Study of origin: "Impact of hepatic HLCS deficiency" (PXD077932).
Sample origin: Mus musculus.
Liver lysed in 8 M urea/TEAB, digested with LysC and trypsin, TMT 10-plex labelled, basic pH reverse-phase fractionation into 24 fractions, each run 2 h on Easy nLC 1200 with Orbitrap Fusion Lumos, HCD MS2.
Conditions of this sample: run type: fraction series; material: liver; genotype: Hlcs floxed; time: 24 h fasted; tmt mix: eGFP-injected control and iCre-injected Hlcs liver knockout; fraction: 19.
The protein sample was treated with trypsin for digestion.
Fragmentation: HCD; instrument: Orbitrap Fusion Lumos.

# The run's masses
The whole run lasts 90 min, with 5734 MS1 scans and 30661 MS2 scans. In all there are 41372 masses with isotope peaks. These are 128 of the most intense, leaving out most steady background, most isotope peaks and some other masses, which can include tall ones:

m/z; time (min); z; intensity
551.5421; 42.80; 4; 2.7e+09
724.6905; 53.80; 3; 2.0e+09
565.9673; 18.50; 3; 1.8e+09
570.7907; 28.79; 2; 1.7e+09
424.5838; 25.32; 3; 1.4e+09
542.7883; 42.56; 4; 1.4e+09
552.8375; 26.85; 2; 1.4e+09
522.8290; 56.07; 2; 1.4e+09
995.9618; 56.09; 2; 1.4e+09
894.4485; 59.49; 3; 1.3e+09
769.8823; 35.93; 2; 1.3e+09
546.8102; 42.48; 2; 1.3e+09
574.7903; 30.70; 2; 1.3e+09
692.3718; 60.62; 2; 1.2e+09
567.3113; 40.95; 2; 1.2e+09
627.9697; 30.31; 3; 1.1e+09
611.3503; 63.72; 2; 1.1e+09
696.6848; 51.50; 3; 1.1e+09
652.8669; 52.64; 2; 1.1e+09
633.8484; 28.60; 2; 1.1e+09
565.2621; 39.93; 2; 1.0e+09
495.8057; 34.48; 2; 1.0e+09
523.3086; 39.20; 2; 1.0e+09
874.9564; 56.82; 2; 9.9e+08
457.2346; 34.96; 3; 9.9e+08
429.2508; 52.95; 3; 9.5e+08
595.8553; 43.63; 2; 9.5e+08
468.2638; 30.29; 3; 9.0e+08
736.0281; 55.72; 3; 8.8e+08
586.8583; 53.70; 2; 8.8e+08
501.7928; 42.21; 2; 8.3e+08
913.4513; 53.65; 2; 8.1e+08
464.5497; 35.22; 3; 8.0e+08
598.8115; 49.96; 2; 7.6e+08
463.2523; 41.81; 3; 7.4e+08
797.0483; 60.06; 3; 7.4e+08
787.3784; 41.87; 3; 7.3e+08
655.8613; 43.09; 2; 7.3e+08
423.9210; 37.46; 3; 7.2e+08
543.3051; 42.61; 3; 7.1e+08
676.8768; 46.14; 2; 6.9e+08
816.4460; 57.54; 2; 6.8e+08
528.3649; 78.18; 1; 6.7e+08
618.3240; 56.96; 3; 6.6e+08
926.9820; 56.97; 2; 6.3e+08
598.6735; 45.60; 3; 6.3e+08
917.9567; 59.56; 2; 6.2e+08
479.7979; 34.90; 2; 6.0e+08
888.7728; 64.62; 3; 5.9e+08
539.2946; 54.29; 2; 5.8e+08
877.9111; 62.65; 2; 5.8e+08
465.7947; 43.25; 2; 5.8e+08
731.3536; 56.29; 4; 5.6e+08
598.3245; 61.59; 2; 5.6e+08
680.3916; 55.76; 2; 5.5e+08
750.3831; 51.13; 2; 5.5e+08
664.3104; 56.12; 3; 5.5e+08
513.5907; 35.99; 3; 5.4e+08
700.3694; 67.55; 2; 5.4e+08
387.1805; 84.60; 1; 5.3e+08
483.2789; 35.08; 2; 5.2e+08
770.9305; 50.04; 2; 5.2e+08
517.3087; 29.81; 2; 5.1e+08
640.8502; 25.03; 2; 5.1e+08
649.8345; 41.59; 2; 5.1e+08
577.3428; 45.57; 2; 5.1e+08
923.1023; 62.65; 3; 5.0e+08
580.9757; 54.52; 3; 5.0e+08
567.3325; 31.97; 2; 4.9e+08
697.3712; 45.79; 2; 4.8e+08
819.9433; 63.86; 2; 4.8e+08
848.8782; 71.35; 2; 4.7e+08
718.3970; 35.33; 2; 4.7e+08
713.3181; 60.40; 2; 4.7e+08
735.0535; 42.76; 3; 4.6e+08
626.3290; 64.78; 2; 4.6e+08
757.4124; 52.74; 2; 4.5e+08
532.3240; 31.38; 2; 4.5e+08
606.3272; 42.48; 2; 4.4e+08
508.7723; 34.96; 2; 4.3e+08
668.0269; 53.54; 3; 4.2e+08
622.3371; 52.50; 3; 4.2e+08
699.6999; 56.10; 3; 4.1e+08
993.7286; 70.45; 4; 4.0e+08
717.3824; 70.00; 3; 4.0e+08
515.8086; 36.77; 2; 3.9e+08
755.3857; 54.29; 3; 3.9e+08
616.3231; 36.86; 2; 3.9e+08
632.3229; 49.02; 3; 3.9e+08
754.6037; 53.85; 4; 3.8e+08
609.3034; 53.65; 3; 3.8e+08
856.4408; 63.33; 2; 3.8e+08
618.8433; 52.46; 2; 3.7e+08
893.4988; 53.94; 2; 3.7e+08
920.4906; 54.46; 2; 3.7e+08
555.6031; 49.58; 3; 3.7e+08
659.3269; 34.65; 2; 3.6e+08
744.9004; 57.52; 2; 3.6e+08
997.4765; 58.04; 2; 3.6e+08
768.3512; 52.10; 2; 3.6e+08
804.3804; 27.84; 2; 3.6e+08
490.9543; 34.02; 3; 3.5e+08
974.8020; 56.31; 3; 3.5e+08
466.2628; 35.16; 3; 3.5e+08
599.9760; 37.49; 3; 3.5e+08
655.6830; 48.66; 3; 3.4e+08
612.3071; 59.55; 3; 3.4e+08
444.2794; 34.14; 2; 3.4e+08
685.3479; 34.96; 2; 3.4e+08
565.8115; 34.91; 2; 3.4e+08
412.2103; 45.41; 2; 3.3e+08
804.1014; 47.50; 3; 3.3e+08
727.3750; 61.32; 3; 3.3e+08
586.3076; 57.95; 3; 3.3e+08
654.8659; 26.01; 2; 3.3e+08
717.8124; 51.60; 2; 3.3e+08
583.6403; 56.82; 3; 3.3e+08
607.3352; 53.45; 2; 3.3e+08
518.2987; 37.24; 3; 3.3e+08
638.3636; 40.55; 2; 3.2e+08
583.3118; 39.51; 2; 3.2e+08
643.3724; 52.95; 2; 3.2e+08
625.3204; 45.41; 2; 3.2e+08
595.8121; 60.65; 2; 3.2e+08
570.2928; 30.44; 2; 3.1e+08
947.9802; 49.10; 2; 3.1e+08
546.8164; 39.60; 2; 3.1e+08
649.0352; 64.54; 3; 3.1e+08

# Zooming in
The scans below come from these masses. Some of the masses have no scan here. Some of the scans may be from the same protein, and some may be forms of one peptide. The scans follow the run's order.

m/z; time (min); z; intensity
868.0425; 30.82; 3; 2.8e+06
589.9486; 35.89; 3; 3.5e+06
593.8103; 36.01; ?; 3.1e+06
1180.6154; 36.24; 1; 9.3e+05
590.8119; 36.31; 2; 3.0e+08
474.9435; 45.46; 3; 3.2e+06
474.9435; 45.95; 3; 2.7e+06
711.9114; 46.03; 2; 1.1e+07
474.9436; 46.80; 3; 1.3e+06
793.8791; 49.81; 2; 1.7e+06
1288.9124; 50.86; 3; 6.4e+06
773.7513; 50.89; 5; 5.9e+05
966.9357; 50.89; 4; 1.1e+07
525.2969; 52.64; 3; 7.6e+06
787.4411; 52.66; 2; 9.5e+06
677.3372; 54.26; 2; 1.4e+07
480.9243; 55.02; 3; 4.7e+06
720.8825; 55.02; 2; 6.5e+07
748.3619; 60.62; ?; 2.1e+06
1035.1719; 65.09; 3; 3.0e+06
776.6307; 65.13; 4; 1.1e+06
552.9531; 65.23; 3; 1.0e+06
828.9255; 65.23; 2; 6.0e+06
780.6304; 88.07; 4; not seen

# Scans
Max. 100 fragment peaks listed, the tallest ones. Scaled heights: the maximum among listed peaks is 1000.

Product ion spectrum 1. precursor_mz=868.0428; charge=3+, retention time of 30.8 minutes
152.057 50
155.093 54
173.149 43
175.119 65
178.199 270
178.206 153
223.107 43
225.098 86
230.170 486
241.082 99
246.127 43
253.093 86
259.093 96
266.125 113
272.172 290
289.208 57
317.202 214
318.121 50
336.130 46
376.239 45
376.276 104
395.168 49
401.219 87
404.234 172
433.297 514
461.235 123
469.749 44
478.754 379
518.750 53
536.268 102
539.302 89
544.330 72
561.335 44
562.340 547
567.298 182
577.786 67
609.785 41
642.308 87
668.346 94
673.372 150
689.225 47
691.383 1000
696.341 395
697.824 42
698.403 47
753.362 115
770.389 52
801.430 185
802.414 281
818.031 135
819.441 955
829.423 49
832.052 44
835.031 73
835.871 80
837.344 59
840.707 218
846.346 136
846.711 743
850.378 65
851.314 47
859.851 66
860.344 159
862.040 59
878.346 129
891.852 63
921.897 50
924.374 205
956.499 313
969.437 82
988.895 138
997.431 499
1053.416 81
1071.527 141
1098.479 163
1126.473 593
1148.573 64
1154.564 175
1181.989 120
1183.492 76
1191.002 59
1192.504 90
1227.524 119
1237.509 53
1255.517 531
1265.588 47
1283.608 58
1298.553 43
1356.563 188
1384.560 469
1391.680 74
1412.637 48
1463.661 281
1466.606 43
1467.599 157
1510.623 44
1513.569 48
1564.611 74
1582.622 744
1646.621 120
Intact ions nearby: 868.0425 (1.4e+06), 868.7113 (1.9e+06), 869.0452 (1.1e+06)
Match: (+229.16)-SSYEGDEEEEM(+15.99)DHQEEGK(+229.16)
Certainty: 0.99
From: Ubiquitin carboxyl-terminal hydrolase 4 (Usp4, P35123)
Assigned peaks: 376.276 y_1 | 433.297 y_2 | 562.340 y_3 | 691.383 y_4 | 819.441 y_5 | 956.499 y_6 | 478.754 y_6++ | 1071.527 y_7 | 536.268 y_7++ | 609.785 y_8++ | 317.202 b_1 | 404.234 b_2 | 567.298 b_3 | 696.341 b_4 | 753.362 b_5 | 997.431 b_7 | 1126.473 b_8 | 1255.517 b_9 | 1384.560 b_10 | 1646.621 b_12 | 544.330 y_3-H2O | 673.372 y_4-H2O | 801.430 y_5-H2O | 802.414 y_5-NH3 | 401.219 y_5-H2O++ | 469.749 y_6-H2O++ | 1154.564 y_8-CH4SO | 577.786 y_8-CH4SO++ | 1283.608 y_9-CH4SO | 850.378 b_6-H2O | 1237.509 b_9-H2O | 1467.599 b_11-CH4SO | 1582.622 b_12-CH4SO | 289.208 a_1 | 376.239 a_2 | 539.302 a_3 | 668.346 a_4 | 969.437 a_7 | 1098.479 a_8 | 1227.524 a_9 | 1356.563 a_10 | 846.711 precursor-CH4SO+++ | 862.040 precursor-H2O+++ | 225.098 internal-DH-CO | 241.082 internal-EE-H2O | 253.093 internal-DH | 259.093 internal-EE | 266.125 internal-HQ | 395.168 internal-HQE | 230.170 intact tag

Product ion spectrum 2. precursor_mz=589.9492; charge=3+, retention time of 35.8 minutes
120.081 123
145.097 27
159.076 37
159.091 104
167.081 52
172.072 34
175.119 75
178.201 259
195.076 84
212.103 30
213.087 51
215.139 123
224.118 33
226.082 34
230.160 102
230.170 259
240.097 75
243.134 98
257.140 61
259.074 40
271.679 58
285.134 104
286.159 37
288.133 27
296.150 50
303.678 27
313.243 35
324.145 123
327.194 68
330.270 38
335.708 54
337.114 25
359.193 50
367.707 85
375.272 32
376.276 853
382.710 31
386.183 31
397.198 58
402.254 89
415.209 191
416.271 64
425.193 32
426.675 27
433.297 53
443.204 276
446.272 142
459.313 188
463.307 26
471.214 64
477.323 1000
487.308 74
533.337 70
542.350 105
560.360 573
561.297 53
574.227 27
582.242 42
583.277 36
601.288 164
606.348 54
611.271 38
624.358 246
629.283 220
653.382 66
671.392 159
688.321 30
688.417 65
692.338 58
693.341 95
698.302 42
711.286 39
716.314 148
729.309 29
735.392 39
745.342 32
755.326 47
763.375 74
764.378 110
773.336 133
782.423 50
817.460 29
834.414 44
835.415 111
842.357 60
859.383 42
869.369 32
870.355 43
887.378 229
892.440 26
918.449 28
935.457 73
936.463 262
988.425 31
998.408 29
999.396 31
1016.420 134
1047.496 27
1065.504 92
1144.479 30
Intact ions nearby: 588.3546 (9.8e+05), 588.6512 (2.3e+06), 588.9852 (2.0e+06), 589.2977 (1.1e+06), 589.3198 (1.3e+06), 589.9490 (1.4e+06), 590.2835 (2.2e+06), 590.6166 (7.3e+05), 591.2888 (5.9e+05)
Match: GTFHWSGNEQM(+15.99)TK(+229.16)
Certainty: 0.99
From: Methionine adenosyltransferase 2 subunit beta (Mat2b, Q99LB6)
Assigned peaks: 376.276 y_1 | 477.323 y_2 | 624.358 y_3 | 159.076 b_2 | 443.204 b_4 | 629.283 b_5 | 716.314 b_6 | 773.336 b_7 | 887.378 b_8 | 1016.420 b_9 | 1144.479 b_10 | 459.313 y_2-H2O | 230.160 y_2-H2O++ | 560.360 y_3-CH4SO | 606.348 y_3-H2O | 303.678 y_3-H2O++ | 688.417 y_4-CH4SO | 735.392 y_4-NH3 | 367.707 y_4-H2O++ | 817.460 y_5-CH4SO | 288.133 b_3-H2O | 425.193 b_4-H2O | 611.271 b_5-H2O | 698.302 b_6-H2O | 755.326 b_7-H2O | 869.369 b_8-H2O | 870.355 b_8-NH3 | 998.408 b_9-H2O | 999.396 b_9-NH3 | 415.209 a_4 | 601.288 a_5 | 688.321 a_6 | 745.342 a_7 | 859.383 a_8 | 988.425 a_9 | 172.072 internal-GN | 257.140 internal-FH-CO | 285.134 internal-FH | 296.150 internal-HW-CO | 324.145 internal-HW | 386.183 internal-TFH | 471.214 internal-FHW | 120.081 imm(F) | 159.091 imm(W) | 230.170 intact tag

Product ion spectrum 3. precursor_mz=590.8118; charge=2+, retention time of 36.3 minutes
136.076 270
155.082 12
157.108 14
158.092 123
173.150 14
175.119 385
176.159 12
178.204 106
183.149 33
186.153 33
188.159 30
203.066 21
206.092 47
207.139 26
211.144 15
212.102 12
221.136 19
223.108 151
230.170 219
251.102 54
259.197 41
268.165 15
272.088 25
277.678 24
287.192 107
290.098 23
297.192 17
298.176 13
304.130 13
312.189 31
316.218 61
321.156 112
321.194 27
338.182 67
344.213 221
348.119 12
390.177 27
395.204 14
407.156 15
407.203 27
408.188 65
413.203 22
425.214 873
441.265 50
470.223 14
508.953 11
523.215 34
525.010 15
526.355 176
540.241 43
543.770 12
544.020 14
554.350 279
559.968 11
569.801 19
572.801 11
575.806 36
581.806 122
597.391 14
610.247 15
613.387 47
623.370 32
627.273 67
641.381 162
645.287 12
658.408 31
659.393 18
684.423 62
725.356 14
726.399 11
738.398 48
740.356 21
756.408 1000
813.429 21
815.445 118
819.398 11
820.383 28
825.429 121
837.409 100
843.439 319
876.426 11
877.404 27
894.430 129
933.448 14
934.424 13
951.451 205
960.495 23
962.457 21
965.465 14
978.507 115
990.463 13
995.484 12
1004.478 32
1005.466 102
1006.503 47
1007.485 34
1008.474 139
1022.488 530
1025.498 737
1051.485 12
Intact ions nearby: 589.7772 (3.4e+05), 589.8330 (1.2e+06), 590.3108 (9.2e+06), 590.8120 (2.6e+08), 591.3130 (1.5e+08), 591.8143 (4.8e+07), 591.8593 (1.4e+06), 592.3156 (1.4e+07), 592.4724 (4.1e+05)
Match: (+229.16)-GGPLSDSYR
Certainty: 0.99
From: Carbonic anhydrase 2 (Ca2, P00920)
Assigned peaks: 175.119 y_1 | 338.182 y_2 | 425.214 y_3 | 540.241 y_4 | 627.273 y_5 | 740.356 y_6 | 837.409 y_7 | 894.430 y_8 | 287.192 b_1 | 344.213 b_2 | 441.265 b_3 | 554.350 b_4 | 641.381 b_5 | 756.408 b_6 | 843.439 b_7 | 1006.503 b_8 | 157.108 y_1-H2O | 158.092 y_1-NH3 | 321.156 y_2-NH3 | 407.203 y_3-H2O | 408.188 y_3-NH3 | 523.215 y_4-NH3 | 610.247 y_5-NH3 | 819.398 y_7-H2O | 820.383 y_7-NH3 | 876.426 y_8-H2O | 877.404 y_8-NH3 | 623.370 b_5-H2O | 738.398 b_6-H2O | 825.429 b_7-H2O | 259.197 a_1 | 316.218 a_2 | 526.355 a_4 | 613.387 a_5 | 815.445 a_7 | 978.507 a_8 | 581.806 precursor-H2O++ | 155.082 internal-GP | 183.149 internal-PL-CO | 203.066 internal-SD | 211.144 internal-PL | 223.108 internal-SY-CO | 251.102 internal-SY | 268.165 internal-GPL | 272.088 internal-SDS-H2O | 290.098 internal-SDS | 298.176 internal-PLS | 413.203 internal-PLSD | 136.076 imm(Y) | 230.170 intact tag

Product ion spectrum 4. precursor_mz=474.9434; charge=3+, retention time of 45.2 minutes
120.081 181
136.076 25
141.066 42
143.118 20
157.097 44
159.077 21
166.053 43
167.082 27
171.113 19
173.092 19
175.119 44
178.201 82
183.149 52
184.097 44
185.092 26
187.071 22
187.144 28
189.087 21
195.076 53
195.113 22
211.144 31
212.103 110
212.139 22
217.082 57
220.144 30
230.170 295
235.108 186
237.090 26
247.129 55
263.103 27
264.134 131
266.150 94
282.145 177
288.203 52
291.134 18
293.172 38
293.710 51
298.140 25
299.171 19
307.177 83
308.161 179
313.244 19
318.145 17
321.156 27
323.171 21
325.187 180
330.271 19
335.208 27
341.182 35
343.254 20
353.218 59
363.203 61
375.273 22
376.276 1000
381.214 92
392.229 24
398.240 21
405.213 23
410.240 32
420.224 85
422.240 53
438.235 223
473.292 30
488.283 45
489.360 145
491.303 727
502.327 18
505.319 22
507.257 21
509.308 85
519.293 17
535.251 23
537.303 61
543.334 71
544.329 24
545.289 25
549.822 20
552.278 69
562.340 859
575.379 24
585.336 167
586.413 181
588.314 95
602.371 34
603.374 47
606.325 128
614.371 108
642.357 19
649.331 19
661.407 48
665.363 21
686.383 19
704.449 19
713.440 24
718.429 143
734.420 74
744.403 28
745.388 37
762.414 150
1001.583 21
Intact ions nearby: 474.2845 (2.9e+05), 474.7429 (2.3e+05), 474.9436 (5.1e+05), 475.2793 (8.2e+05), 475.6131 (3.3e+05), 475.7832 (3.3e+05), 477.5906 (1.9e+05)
Match: NPLPPSVGVADK(+229.16)
Certainty: 0.99
From: SERPINE1 mRNA-binding protein 1 (Serbp1, Q9CY58)
Assigned peaks: 376.276 y_1 | 491.303 y_2 | 562.340 y_3 | 661.407 y_4 | 718.429 y_5 | 1001.583 y_8 | 549.822 y_9++ | 212.103 b_2 | 325.187 b_3 | 422.240 b_4 | 519.293 b_5 | 606.325 b_6 | 762.414 b_8 | 473.292 y_2-H2O | 544.329 y_3-H2O | 195.076 b_2-NH3 | 307.177 b_3-H2O | 308.161 b_3-NH3 | 405.213 b_4-NH3 | 588.314 b_6-H2O | 744.403 b_8-H2O | 745.388 b_8-NH3 | 734.420 a_8 | 143.118 internal-VA-CO | 157.097 internal-VG | 159.077 internal-AD-CO | 167.082 internal-PS-H2O | 171.113 internal-VA | 183.149 internal-PL-CO | 185.092 internal-PS | 187.071 internal-AD | 195.113 internal-PP | 211.144 internal-PL | 264.134 internal-PPS-H2O | 282.145 internal-PPS | 341.182 internal-PSVG | 381.214 internal-PPSV | 438.235 internal-PPSVG | 537.303 internal-PPSVGV | 230.170 intact tag

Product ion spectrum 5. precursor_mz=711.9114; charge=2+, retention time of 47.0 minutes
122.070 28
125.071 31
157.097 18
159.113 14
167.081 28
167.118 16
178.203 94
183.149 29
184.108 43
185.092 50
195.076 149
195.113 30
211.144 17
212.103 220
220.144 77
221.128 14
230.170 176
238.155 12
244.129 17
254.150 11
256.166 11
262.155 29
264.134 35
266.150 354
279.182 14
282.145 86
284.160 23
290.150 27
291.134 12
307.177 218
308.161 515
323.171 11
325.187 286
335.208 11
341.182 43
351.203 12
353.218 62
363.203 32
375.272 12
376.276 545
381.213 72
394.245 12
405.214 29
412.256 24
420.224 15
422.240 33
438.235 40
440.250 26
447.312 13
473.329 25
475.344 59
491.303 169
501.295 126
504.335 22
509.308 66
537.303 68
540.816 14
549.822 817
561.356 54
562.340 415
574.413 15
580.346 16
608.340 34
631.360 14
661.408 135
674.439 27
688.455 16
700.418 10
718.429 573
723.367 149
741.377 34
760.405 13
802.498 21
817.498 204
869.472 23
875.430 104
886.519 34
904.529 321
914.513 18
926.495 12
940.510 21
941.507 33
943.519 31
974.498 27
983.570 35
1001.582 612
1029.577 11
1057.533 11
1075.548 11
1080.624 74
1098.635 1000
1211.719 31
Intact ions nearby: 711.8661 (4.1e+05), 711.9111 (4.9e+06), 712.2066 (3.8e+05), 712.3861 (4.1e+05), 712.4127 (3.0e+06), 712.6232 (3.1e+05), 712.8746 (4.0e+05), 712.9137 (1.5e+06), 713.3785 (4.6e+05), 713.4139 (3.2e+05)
The same neutral mass as scan 4, at another charge, but 2 min later. Recurring here: that scan's b_4, y_1, y_2, y_3, y_4, y_5, y_8 and y_9++.
Match: NPLPPSVGVADK(+229.16)
Certainty: 0.99
From: SERPINE1 mRNA-binding protein 1 (Serbp1, Q9CY58)
Assigned peaks: 376.276 y_1 | 491.303 y_2 | 562.340 y_3 | 661.408 y_4 | 718.429 y_5 | 817.498 y_6 | 904.529 y_7 | 1001.582 y_8 | 501.295 y_8++ | 1098.635 y_9 | 549.822 y_9++ | 1211.719 y_10 | 212.103 b_2 | 325.187 b_3 | 422.240 b_4 | 700.418 y_5-H2O | 886.519 y_7-H2O | 983.570 y_8-H2O | 1080.624 y_9-H2O | 540.816 y_9-H2O++ | 195.076 b_2-NH3 | 307.177 b_3-H2O | 308.161 b_3-NH3 | 405.214 b_4-NH3 | 914.513 b_10-H2O | 184.108 a_2 | 394.245 a_4 | 157.097 internal-VG | 167.081 internal-PS-H2O | 167.118 internal-PP-CO | 183.149 internal-PL-CO | 185.092 internal-PS | 195.113 internal-PP | 211.144 internal-PL | 244.129 internal-SVG | 256.166 internal-VGV | 264.134 internal-PPS-H2O | 266.150 internal-PSV-H2O | 282.145 internal-PPS | 284.160 internal-PSV | 341.182 internal-PSVG | 381.213 internal-PPSV | 438.235 internal-PPSVG | 440.250 internal-PSVGV | 537.303 internal-PPSVGV | 230.170 intact tag

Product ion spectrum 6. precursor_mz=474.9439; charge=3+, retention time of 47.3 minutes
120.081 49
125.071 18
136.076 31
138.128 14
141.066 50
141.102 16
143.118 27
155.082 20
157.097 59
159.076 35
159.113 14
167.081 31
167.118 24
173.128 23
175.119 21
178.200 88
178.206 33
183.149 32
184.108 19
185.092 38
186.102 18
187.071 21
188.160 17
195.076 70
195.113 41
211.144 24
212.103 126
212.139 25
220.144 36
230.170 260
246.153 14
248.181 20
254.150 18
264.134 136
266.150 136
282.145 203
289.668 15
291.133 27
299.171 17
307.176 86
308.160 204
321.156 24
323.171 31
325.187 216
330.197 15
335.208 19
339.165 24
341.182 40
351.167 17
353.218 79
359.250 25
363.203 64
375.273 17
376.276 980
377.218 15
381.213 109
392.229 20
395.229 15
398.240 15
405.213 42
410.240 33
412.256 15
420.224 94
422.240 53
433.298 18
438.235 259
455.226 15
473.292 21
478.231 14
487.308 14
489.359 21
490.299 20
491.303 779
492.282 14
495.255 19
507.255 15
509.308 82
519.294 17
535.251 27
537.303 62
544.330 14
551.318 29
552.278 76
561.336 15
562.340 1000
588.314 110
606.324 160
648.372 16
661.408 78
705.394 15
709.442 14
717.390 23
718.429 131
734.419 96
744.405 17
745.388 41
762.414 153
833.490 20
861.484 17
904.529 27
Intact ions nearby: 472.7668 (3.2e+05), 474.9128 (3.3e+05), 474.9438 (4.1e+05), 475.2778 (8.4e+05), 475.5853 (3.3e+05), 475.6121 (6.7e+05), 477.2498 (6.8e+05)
The same precursor as scan 4, but 2 min later. The peaks in common include that scan's b_5, b_6, b_8, y_1, y_2, y_3, y_4 and y_5.
Match: NPLPPSVGVADK(+229.16)
Certainty: 0.99
From: SERPINE1 mRNA-binding protein 1 (Serbp1, Q9CY58)
Assigned peaks: 376.276 y_1 | 491.303 y_2 | 246.153 y_2++ | 562.340 y_3 | 661.408 y_4 | 718.429 y_5 | 904.529 y_7 | 212.103 b_2 | 325.187 b_3 | 422.240 b_4 | 519.294 b_5 | 606.324 b_6 | 705.394 b_7 | 762.414 b_8 | 861.484 b_9 | 359.250 y_1-NH3 | 473.292 y_2-H2O | 544.330 y_3-H2O | 195.076 b_2-NH3 | 307.176 b_3-H2O | 308.160 b_3-NH3 | 405.213 b_4-NH3 | 588.314 b_6-H2O | 744.405 b_8-H2O | 745.388 b_8-NH3 | 184.108 a_2 | 734.419 a_8 | 833.490 a_9 | 157.097 internal-VG | 159.076 internal-AD-CO | 167.081 internal-PS-H2O | 167.118 internal-PP-CO | 183.149 internal-PL-CO | 185.092 internal-PS | 187.071 internal-AD | 195.113 internal-PP | 211.144 internal-PL | 264.134 internal-PPS-H2O | 282.145 internal-PPS | 341.182 internal-PSVG | 381.213 internal-PPSV | 395.229 internal-LPPS | 438.235 internal-PPSVG | 492.282 internal-PLPPS | 537.303 internal-PPSVGV | 230.170 intact tag

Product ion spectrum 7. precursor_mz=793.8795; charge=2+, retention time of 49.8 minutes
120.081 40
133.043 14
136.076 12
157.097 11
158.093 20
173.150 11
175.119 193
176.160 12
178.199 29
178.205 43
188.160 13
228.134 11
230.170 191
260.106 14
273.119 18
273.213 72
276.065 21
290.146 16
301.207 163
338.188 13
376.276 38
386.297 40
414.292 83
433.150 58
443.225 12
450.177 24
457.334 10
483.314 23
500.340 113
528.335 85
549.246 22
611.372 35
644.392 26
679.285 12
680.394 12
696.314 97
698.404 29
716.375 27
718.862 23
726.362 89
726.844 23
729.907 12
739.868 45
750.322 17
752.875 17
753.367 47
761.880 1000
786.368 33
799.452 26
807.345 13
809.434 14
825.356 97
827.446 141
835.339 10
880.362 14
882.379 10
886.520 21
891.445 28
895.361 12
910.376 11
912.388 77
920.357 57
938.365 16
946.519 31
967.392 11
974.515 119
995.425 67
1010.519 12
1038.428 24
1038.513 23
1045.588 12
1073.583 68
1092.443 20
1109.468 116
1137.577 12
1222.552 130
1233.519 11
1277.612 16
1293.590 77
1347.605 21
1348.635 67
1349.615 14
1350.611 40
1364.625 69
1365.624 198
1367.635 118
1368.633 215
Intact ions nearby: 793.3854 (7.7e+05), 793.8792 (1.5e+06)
Match: (+229.16)-ALNM(+15.99)SEFVC(+57.02)DR
Certainty: 0.99
From: Ubiquitin carboxyl-terminal hydrolase 4 (Usp4, P35123)
Assigned peaks: 175.119 y_1 | 290.146 y_2 | 450.177 y_3 | 549.246 y_4 | 696.314 y_5 | 825.356 y_6 | 912.388 y_7 | 301.207 b_1 | 414.292 b_2 | 528.335 b_3 | 891.445 b_6 | 1038.513 b_7 | 1137.577 b_8 | 158.093 y_1-NH3 | 273.119 y_2-NH3 | 433.150 y_3-NH3 | 679.285 y_5-NH3 | 807.345 y_6-H2O | 895.361 y_7-NH3 | 995.425 y_8-CH4SO | 1109.468 y_9-CH4SO | 1222.552 y_10-CH4SO | 611.372 b_4-CH4SO | 698.404 b_5-CH4SO | 827.446 b_6-CH4SO | 974.515 b_7-CH4SO | 1073.583 b_8-CH4SO | 1348.635 b_10-CH4SO | 273.213 a_1 | 386.297 a_2 | 500.340 a_3 | 1010.519 a_7 | 761.880 precursor-CH4SO++ | 120.081 imm(F) | 133.043 imm(C(cam)) | 230.170 intact tag

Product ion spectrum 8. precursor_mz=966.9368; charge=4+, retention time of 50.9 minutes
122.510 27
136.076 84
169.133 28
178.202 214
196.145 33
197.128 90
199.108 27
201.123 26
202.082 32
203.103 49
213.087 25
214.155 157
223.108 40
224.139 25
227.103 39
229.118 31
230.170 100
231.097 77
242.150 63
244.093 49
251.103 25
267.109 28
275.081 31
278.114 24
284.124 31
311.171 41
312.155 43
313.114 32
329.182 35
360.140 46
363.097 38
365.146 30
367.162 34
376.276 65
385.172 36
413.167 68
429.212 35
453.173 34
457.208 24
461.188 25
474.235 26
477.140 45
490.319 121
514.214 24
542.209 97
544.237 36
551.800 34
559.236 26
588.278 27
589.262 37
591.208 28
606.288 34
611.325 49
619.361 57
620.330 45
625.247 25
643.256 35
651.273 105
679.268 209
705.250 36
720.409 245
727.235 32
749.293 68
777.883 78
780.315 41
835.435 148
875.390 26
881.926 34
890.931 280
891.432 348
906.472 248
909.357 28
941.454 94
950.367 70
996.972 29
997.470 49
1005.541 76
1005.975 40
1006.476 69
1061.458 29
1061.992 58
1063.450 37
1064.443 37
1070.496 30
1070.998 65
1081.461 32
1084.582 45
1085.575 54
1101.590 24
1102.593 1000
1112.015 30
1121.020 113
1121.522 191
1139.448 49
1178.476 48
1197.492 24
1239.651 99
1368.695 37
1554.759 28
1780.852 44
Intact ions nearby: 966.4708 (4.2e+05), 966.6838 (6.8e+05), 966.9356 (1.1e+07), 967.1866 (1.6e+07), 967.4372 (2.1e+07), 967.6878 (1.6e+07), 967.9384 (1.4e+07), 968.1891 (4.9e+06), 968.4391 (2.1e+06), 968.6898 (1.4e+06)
Match: QISYNC(+57.02)SDLDQSNVTEETPEGEEHPVADTENK(+229.16)
Certainty: 0.99
From: SERPINE1 mRNA-binding protein 1 (Serbp1, Q9CY58)
Assigned peaks: 376.276 y_1 | 490.319 y_2 | 619.361 y_3 | 720.409 y_4 | 835.435 y_5 | 906.472 y_6 | 1005.541 y_7 | 1102.593 y_8 | 551.800 y_8++ | 1239.651 y_9 | 620.330 y_9++ | 1368.695 y_10 | 1554.759 y_12 | 777.883 y_12++ | 1780.852 y_14 | 890.931 y_14++ | 941.454 y_15++ | 1005.975 y_16++ | 1070.496 y_17++ | 1121.020 y_18++ | 242.150 b_2 | 329.182 b_3 | 606.288 b_5 | 1081.461 b_9 | 1084.582 y_8-H2O | 1085.575 y_8-NH3 | 611.325 y_9-H2O++ | 881.926 y_14-H2O++ | 996.972 y_16-H2O++ | 997.470 y_16-NH3++ | 1061.992 y_17-NH3++ | 1112.015 y_18-H2O++ | 224.139 b_2-H2O | 311.171 b_3-H2O | 312.155 b_3-NH3 | 474.235 b_4-H2O | 588.278 b_5-H2O | 589.262 b_5-NH3 | 749.293 b_6-NH3 | 950.367 b_8-H2O | 1063.450 b_9-H2O | 1064.443 b_9-NH3 | 1178.476 b_10-H2O | 214.155 a_2 | 169.133 internal-PV-CO | 197.128 internal-PV | 199.108 internal-TP | 201.123 internal-IS | 202.082 internal-SN | 203.103 internal-TE-CO | 213.087 internal-TE-H2O | 223.108 internal-SY-CO | 227.103 internal-PE | 229.118 internal-DL | 231.097 internal-TE | 244.093 internal-DQ | 251.103 internal-SY | 267.109 internal-EH | 275.081 internal-NC(+57.02) | 278.114 internal-YN | 284.124 internal-PEG | 360.140 internal-TEE | 363.097 internal-C(+57.02)SD | 365.146 internal-SYN | 385.172 internal-TPEG | 413.167 internal-PEGE | 429.212 internal-QSNV | 453.173 internal-GEEH | 461.188 internal-TEET | 477.140 internal-NC(+57.02)SD | 542.209 internal-PEGEE | 679.268 internal-PEGEEH | 136.076 imm(Y) | 230.170 intact tag | 891.432 y_14++ M+1 | 1006.476 y_16++ M+1 | 1070.998 y_17++ M+1 | 1121.522 y_18++ M+1

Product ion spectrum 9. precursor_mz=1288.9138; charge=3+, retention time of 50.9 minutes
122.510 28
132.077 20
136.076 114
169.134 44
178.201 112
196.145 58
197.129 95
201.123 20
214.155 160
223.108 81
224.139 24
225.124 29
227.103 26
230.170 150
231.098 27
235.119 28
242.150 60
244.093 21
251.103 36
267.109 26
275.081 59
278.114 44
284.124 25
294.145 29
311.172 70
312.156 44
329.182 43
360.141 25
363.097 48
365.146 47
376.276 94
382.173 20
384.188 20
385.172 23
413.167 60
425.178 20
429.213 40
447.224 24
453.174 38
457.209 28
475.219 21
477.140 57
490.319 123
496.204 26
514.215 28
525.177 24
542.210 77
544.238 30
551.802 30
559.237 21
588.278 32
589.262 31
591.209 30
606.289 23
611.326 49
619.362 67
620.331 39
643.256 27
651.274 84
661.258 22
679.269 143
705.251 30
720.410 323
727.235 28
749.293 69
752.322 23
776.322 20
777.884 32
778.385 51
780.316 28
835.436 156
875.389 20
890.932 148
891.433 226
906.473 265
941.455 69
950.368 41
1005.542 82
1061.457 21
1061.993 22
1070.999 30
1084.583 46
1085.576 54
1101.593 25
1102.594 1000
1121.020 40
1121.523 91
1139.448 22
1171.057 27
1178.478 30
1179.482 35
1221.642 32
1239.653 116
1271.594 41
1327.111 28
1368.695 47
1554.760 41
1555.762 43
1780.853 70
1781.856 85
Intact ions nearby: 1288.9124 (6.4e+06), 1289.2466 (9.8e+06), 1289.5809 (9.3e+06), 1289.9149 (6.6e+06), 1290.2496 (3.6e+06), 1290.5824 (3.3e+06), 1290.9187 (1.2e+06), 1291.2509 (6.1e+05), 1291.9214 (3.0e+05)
The same neutral mass as scan 8, in a different charge state and at about the same time. The peaks in common include that scan's y_9++, y_10, y_12, y_12++, y_14, y_14++, y_15++ and y_18++.
Match: QISYNC(+57.02)SDLDQSNVTEETPEGEEHPVADTENK(+229.16)
Certainty: 0.99
From: SERPINE1 mRNA-binding protein 1 (Serbp1, Q9CY58)
Assigned peaks: 376.276 y_1 | 490.319 y_2 | 619.362 y_3 | 720.410 y_4 | 835.436 y_5 | 906.473 y_6 | 1005.542 y_7 | 1102.594 y_8 | 551.802 y_8++ | 1239.653 y_9 | 620.331 y_9++ | 1368.695 y_10 | 1554.760 y_12 | 777.884 y_12++ | 1780.853 y_14 | 890.932 y_14++ | 941.455 y_15++ | 1121.020 y_18++ | 242.150 b_2 | 329.182 b_3 | 606.289 b_5 | 1084.583 y_8-H2O | 1085.576 y_8-NH3 | 1221.642 y_9-H2O | 611.326 y_9-H2O++ | 1061.993 y_17-NH3++ | 224.139 b_2-H2O | 225.124 b_2-NH3 | 311.172 b_3-H2O | 312.156 b_3-NH3 | 475.219 b_4-NH3 | 588.278 b_5-H2O | 589.262 b_5-NH3 | 749.293 b_6-NH3 | 950.368 b_8-H2O | 1178.478 b_10-H2O | 214.155 a_2 | 169.134 internal-PV-CO | 197.129 internal-PV | 201.123 internal-IS | 223.108 internal-SY-CO | 227.103 internal-PE | 231.098 internal-TE | 235.119 internal-HP | 244.093 internal-DQ | 251.103 internal-SY | 267.109 internal-EH | 275.081 internal-NC(+57.02) | 278.114 internal-YN | 284.124 internal-PEG | 360.141 internal-TEE | 363.097 internal-C(+57.02)SD | 365.146 internal-SYN | 385.172 internal-TPEG | 413.167 internal-PEGE | 429.213 internal-QSNV | 453.174 internal-GEEH | 477.140 internal-NC(+57.02)SD | 525.177 internal-SYNC(+57.02) | 542.210 internal-PEGEE | 679.269 internal-PEGEEH | 136.076 imm(Y) | 230.170 intact tag | 778.385 y_12++ M+1 | 891.433 y_14++ M+1 | 1121.523 y_18++ M+1 | 1179.482 b_10-H2O M+1 | 1555.762 y_12 M+1 | 1781.856 y_14 M+1

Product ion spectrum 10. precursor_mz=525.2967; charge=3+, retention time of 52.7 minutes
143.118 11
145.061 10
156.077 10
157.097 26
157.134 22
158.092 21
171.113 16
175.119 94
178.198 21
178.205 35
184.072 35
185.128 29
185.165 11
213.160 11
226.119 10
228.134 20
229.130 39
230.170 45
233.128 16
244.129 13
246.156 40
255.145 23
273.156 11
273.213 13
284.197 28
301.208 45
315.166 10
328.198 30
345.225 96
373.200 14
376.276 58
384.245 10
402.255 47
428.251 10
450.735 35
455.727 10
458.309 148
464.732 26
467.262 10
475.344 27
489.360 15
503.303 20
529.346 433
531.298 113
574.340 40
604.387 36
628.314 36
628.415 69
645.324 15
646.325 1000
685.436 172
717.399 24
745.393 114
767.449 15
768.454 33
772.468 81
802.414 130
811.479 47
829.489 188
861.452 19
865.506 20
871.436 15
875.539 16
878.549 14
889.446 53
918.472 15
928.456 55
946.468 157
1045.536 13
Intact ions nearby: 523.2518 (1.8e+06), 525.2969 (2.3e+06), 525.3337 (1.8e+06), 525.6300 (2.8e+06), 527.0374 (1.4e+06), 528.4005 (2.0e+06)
Match: (+229.16)-ATEDVGSGVALVAR
Certainty: 0.99
From: N-acetylglucosamine-6-phosphate deacetylase (Amdhd2, Q8JZV7)
Assigned peaks: 175.119 y_1 | 246.156 y_2 | 345.225 y_3 | 458.309 y_4 | 529.346 y_5 | 628.415 y_6 | 685.436 y_7 | 772.468 y_8 | 829.489 y_9 | 301.208 b_1 | 402.255 b_2 | 531.298 b_3 | 646.325 b_4 | 745.393 b_5 | 802.414 b_6 | 889.446 b_7 | 946.468 b_8 | 1045.536 b_9 | 158.092 y_1-NH3 | 229.130 y_2-NH3 | 328.198 y_3-NH3 | 811.479 y_9-H2O | 384.245 b_2-H2O | 628.314 b_4-H2O | 871.436 b_7-H2O | 928.456 b_8-H2O | 273.213 a_1 | 503.303 a_3 | 717.399 a_5 | 861.452 a_7 | 918.472 a_8 | 143.118 internal-VA-CO | 145.061 internal-GS | 157.097 internal-VG | 157.134 internal-AL-CO | 171.113 internal-VA | 185.128 internal-AL | 185.165 internal-LV-CO | 213.160 internal-LV | 226.119 internal-VGS-H2O | 228.134 internal-GVA | 244.129 internal-VGS | 284.197 internal-VAL | 315.166 internal-SGVA | 230.170 intact tag

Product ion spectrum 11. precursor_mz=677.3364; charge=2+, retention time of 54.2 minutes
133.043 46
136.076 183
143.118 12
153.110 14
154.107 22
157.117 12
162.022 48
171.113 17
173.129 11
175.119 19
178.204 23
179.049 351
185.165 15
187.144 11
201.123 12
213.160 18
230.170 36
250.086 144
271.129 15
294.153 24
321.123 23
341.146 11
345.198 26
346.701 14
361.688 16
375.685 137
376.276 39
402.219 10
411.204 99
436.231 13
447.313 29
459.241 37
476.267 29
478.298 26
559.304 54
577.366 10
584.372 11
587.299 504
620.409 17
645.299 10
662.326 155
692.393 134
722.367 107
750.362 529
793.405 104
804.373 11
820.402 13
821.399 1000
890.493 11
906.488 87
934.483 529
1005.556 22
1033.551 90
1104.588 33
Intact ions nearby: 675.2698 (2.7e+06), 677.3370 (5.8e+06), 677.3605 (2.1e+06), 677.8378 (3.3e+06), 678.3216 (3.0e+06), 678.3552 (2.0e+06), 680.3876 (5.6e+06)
Match: (+229.16)-DGGQYALVAAC(+57.02)
Certainty: 0.99
From: Trifunctional enzyme subunit beta, mitochondrial (Hadhb, Q99JY0)
Assigned peaks: 179.049 y_1 | 250.086 y_2 | 321.123 y_3 | 345.198 b_1 | 402.219 b_2 | 459.241 b_3 | 587.299 b_4 | 750.362 b_5 | 821.399 b_6 | 934.483 b_7 | 1033.551 b_8 | 1104.588 b_9 | 804.373 b_6-NH3 | 559.304 a_4 | 722.367 a_5 | 793.405 a_6 | 906.488 a_7 | 1005.556 a_8 | 143.118 internal-VA-CO | 171.113 internal-VA | 185.165 internal-LV-CO | 213.160 internal-LV | 133.043 imm(C(cam)) | 136.076 imm(Y) | 230.170 intact tag

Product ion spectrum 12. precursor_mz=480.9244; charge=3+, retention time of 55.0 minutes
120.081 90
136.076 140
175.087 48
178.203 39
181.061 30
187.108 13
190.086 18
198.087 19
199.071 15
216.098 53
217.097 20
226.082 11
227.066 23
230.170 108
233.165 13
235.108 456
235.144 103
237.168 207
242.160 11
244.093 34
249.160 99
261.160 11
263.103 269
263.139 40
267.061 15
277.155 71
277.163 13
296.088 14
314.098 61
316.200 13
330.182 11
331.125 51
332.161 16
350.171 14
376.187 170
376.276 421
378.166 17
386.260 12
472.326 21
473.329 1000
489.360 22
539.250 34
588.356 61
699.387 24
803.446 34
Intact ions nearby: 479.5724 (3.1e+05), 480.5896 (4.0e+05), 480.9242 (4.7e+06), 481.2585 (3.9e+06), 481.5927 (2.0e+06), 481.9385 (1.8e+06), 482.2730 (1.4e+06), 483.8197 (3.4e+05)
Match: DFIYVSQDPK(+229.16)
Certainty: 0.99
From: Trifunctional enzyme subunit beta, mitochondrial (Hadhb, Q99JY0)
Assigned peaks: 376.276 y_1 | 473.329 y_2 | 237.168 y_2++ | 588.356 y_3 | 803.446 y_5 | 263.103 b_2 | 376.187 b_3 | 539.250 b_4 | 699.387 y_4-NH3 | 235.108 a_2 | 187.108 internal-VS | 198.087 internal-SQ-H2O | 216.098 internal-SQ | 233.165 internal-FI-CO | 235.144 internal-YV-CO | 244.093 internal-QD | 249.160 internal-IY-CO | 261.160 internal-FI | 263.139 internal-YV | 277.155 internal-IY | 331.125 internal-SQD | 332.161 internal-YVS-H2O | 350.171 internal-YVS | 120.081 imm(F) | 136.076 imm(Y) | 230.170 intact tag

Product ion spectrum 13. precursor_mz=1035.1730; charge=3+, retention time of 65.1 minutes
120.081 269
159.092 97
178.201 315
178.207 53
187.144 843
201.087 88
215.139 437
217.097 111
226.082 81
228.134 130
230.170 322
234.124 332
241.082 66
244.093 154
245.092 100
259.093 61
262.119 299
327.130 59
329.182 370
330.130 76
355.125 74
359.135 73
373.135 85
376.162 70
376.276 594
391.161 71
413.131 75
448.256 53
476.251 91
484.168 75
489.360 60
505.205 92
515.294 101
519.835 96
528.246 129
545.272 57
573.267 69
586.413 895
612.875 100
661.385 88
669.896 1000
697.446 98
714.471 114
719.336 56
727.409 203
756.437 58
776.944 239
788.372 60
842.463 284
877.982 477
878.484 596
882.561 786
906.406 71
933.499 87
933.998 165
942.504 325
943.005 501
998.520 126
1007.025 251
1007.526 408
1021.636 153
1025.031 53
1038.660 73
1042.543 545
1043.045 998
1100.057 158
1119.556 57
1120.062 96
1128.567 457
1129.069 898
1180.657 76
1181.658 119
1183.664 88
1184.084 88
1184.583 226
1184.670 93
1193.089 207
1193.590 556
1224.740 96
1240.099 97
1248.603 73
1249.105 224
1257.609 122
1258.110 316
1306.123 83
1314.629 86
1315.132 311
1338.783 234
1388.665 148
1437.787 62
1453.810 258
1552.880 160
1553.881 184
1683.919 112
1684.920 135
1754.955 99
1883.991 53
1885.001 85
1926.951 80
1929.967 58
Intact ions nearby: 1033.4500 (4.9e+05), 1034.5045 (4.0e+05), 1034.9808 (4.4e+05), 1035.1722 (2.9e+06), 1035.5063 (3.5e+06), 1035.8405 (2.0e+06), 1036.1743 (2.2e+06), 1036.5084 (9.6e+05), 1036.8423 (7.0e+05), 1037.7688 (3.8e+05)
Match: TLNFNEEGDAEEAMVDNWRPAQPLK(+229.16)
Certainty: 0.99
From: Carbonic anhydrase 2 (Ca2, P00920)
Assigned peaks: 376.276 y_1 | 489.360 y_2 | 586.413 y_3 | 714.471 y_4 | 882.561 y_6 | 1038.660 y_7 | 519.835 y_7++ | 1224.740 y_8 | 612.875 y_8++ | 1338.783 y_9 | 669.896 y_9++ | 1453.810 y_10 | 727.409 y_10++ | 1552.880 y_11 | 776.944 y_11++ | 1683.919 y_12 | 842.463 y_12++ | 1754.955 y_13 | 877.982 y_13++ | 1883.991 y_14 | 942.504 y_14++ | 1007.025 y_15++ | 1042.543 y_16++ | 1100.057 y_17++ | 1128.567 y_18++ | 1193.089 y_19++ | 1257.609 y_20++ | 1314.629 y_21++ | 215.139 b_2 | 329.182 b_3 | 476.251 b_4 | 719.336 b_6 | 697.446 y_4-NH3 | 1021.636 y_7-NH3 | 661.385 y_9-NH3++ | 933.499 y_14-H2O++ | 933.998 y_14-NH3++ | 998.520 y_15-NH3++ | 1119.556 y_18-H2O++ | 1120.062 y_18-NH3++ | 1184.084 y_19-H2O++ | 1184.583 y_19-NH3++ | 1248.603 y_20-H2O++ | 1249.105 y_20-NH3++ | 1306.123 y_21-NH3++ | 573.267 b_5-NH3 | 187.144 a_2 | 448.256 a_4 | 201.087 internal-AE | 226.082 internal-NE-H2O | 228.134 internal-LN | 234.124 internal-NF-CO | 241.082 internal-EE-H2O | 244.093 internal-NE | 259.093 internal-EE | 262.119 internal-NF | 330.130 internal-AEE | 355.125 internal-NEE-H2O | 373.135 internal-NEE | 376.162 internal-NFN | 391.161 internal-FNE | 505.205 internal-NFNE | 120.081 imm(F) | 159.092 imm(W) | 230.170 intact tag | 878.484 y_13++ M+1 | 943.005 y_14++ M+1 | 1007.526 y_15++ M+1 | 1043.045 y_16++ M+1 | 1129.069 y_18++ M+1 | 1193.590 y_19++ M+1 | 1258.110 y_20++ M+1 | 1553.881 y_11 M+1 | 1684.920 y_12 M+1 | 1885.001 y_14 M+1

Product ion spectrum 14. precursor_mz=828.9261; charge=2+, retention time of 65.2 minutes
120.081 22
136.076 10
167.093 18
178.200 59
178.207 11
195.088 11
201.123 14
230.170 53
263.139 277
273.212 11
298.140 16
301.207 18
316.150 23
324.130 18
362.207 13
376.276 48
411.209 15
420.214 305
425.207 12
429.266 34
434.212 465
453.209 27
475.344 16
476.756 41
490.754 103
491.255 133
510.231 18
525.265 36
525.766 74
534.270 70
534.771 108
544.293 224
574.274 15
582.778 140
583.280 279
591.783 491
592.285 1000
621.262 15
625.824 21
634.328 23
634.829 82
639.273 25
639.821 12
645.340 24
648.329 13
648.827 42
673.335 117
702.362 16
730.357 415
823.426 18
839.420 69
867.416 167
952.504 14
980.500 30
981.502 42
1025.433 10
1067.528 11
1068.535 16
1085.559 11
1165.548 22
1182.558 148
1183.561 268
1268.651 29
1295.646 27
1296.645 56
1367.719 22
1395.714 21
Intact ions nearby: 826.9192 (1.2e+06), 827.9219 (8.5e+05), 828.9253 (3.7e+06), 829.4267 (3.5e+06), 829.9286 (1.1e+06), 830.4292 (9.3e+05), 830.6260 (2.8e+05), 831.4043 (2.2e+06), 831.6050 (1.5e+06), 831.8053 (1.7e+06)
Match: (+229.16)-AQDEGHLSDIVPF
Certainty: 0.99
From: Trifunctional enzyme subunit beta, mitochondrial (Hadhb, Q99JY0)
Assigned peaks: 263.139 y_2 | 362.207 y_3 | 301.207 b_1 | 429.266 b_2 | 544.293 b_3 | 673.335 b_4 | 730.357 b_5 | 867.416 b_6 | 434.212 b_6++ | 980.500 b_7 | 490.754 b_7++ | 1067.528 b_8 | 534.270 b_8++ | 1182.558 b_9 | 591.783 b_9++ | 1295.646 b_10 | 648.329 b_10++ | 425.207 b_6-H2O++ | 525.265 b_8-H2O++ | 582.778 b_9-H2O++ | 273.212 a_1 | 645.340 a_4 | 702.362 a_5 | 839.420 a_6 | 952.504 a_7 | 167.093 internal-GH-CO | 195.088 internal-GH | 201.123 internal-LS | 298.140 internal-LSD-H2O | 316.150 internal-LSD | 324.130 internal-EGH | 453.209 internal-HLSD | 120.081 imm(F) | 230.170 intact tag

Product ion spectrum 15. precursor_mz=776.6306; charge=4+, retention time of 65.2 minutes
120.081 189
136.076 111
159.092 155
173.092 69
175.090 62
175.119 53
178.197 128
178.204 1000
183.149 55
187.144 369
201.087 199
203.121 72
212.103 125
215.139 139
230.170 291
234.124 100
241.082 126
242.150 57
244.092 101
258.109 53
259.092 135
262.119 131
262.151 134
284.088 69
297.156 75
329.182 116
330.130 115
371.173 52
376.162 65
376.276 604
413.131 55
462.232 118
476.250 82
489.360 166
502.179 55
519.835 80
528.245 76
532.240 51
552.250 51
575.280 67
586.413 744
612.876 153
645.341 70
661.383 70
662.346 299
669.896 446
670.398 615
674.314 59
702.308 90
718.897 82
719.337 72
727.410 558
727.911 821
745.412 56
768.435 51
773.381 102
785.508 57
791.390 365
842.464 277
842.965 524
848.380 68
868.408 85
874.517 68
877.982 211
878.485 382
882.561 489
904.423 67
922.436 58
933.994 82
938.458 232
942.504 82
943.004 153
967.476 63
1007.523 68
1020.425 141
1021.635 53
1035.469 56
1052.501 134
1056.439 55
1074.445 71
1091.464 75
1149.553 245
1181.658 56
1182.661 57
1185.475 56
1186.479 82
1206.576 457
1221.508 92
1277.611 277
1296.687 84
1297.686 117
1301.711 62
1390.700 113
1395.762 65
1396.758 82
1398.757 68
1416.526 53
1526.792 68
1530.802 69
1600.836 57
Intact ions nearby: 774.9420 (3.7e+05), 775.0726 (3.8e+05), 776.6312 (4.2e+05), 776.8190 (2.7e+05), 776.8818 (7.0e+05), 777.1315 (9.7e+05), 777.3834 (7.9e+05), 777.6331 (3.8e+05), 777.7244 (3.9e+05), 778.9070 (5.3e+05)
Same neutral mass as scan 13, at another charge and at about the same time. Shared peaks include that scan's y_6, y_7++, y_8++, y_9++, y_10++, y_12++, y_13++ and y_14++.
Match: TLNFNEEGDAEEAMVDNWRPAQPLK(+229.16)
Certainty: 0.99
From: Carbonic anhydrase 2 (Ca2, P00920)
Assigned peaks: 376.276 y_1 | 489.360 y_2 | 586.413 y_3 | 785.508 y_5 | 882.561 y_6 | 519.835 y_7++ | 612.876 y_8++ | 669.896 y_9++ | 727.410 y_10++ | 842.464 y_12++ | 877.982 y_13++ | 942.504 y_14++ | 215.139 b_2 | 329.182 b_3 | 476.250 b_4 | 719.337 b_6 | 848.380 b_7 | 1020.425 b_9 | 1091.464 b_10 | 1021.635 y_7-NH3 | 661.383 y_9-NH3++ | 718.897 y_10-NH3++ | 768.435 y_11-NH3++ | 933.994 y_14-NH3++ | 702.308 b_6-NH3 | 1074.445 b_10-NH3 | 187.144 a_2 | 244.092 internal-GDA | 297.156 internal-PAQ | 330.130 internal-AEE | 376.162 internal-NFN | 120.081 imm(F) | 159.092 imm(W) | 230.170 intact tag | 670.398 y_9++ M+1 | 727.911 y_10++ M+1 | 842.965 y_12++ M+1 | 878.485 y_13++ M+1 | 943.004 y_14++ M+1

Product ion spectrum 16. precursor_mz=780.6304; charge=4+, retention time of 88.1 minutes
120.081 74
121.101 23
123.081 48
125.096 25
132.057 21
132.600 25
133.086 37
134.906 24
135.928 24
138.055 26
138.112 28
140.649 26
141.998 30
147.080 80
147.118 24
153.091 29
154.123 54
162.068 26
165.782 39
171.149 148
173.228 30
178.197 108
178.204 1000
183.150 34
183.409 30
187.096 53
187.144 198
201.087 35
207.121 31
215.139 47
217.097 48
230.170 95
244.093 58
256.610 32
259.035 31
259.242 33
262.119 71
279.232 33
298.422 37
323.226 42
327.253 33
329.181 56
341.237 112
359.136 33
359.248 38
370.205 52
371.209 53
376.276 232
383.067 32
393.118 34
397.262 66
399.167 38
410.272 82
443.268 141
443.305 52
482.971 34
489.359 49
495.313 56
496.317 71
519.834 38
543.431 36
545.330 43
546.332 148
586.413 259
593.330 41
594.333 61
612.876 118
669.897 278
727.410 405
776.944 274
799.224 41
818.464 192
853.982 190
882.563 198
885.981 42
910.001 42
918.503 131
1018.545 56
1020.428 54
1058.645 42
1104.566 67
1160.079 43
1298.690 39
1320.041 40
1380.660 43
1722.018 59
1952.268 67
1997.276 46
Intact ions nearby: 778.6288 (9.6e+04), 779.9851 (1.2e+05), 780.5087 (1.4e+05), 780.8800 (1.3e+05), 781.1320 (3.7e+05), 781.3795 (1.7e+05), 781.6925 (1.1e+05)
Compared with scan 13, the neutral mass is about 16.00 Da heavier. Recurring here: scan 13's y_2, y_3, y_6, y_7++, y_8++, y_9++, y_10++ and y_11++. Shifted by that mass, divided by the ion's charge: scan 13's y_13++ to 885.981.
Match: TLNFNEEGDAEEAM(+15.99)VDNWRPAQPLK(+229.16)
Certainty: 0.99
From: Carbonic anhydrase 2 (Ca2, P00920)
Assigned peaks: 376.276 y_1 | 489.359 y_2 | 586.413 y_3 | 882.563 y_6 | 519.834 y_7++ | 612.876 y_8++ | 669.897 y_9++ | 727.410 y_10++ | 776.944 y_11++ | 885.981 y_13++ | 215.139 b_2 | 329.181 b_3 | 1020.428 b_9 | 359.248 y_1-NH3 | 853.982 y_13-CH4SO++ | 187.144 a_2 | 244.093 internal-GDA | 120.081 imm(F) | 230.170 intact tag

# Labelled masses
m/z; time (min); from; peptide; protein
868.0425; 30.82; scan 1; (+229.16)-SSYEGDEEEEM(+15.99)DHQEEGK(+229.16); Usp4
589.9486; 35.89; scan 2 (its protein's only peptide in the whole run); GTFHWSGNEQM(+15.99)TK(+229.16); Mat2b (rests on one peptide)
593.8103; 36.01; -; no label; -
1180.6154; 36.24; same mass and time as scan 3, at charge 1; (+229.16)-GGPLSDSYR; Ca2
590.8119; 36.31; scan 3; (+229.16)-GGPLSDSYR; Ca2
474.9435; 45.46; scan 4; NPLPPSVGVADK(+229.16); Serbp1
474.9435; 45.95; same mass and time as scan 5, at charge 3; NPLPPSVGVADK(+229.16); Serbp1
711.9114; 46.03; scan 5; NPLPPSVGVADK(+229.16); Serbp1
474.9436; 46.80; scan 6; NPLPPSVGVADK(+229.16); Serbp1
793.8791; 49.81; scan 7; (+229.16)-ALNM(+15.99)SEFVC(+57.02)DR; Usp4
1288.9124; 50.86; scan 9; QISYNC(+57.02)SDLDQSNVTEETPEGEEHPVADTENK(+229.16); Serbp1
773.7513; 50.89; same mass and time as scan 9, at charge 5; QISYNC(+57.02)SDLDQSNVTEETPEGEEHPVADTENK(+229.16); Serbp1
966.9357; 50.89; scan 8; QISYNC(+57.02)SDLDQSNVTEETPEGEEHPVADTENK(+229.16); Serbp1
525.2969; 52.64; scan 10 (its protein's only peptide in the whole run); (+229.16)-ATEDVGSGVALVAR; Amdhd2 (rests on one peptide)
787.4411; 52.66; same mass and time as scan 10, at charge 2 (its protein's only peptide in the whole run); (+229.16)-ATEDVGSGVALVAR; Amdhd2 (rests on one peptide)
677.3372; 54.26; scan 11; (+229.16)-DGGQYALVAAC(+57.02); Hadhb
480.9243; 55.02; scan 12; DFIYVSQDPK(+229.16); Hadhb
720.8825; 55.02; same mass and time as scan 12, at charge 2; DFIYVSQDPK(+229.16); Hadhb
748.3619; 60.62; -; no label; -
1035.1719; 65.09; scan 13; TLNFNEEGDAEEAMVDNWRPAQPLK(+229.16); Ca2
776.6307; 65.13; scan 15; TLNFNEEGDAEEAMVDNWRPAQPLK(+229.16); Ca2
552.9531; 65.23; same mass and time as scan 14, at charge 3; (+229.16)-AQDEGHLSDIVPF; Hadhb
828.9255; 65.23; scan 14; (+229.16)-AQDEGHLSDIVPF; Hadhb
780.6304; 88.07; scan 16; TLNFNEEGDAEEAM(+15.99)VDNWRPAQPLK(+229.16); Ca2

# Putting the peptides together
- Scans 1 and 7: 2 peptides of Ubiquitin carboxyl-terminal hydrolase 4 (Usp4, P35123). These scans cover residues 654-671 and 847-857 of its 962 residues.
- Scans 3, 13, 15 and 16: 2 peptides of Carbonic anhydrase 2 (Ca2, P00920). These scans cover residues 81-89 and 227-251 of its 260 residues.
- Scans 4, 5, 6, 8 and 9: 2 peptides of SERPINE1 mRNA-binding protein 1 (Serbp1, Q9CY58). These scans cover residues 80-91 and 241-272 of its 407 residues.
- Scans 11, 12 and 14: 3 peptides of Trifunctional enzyme subunit beta, mitochondrial (Hadhb, Q99JY0). These scans cover residues 256-268, 340-349 and 449-459 of its 475 residues.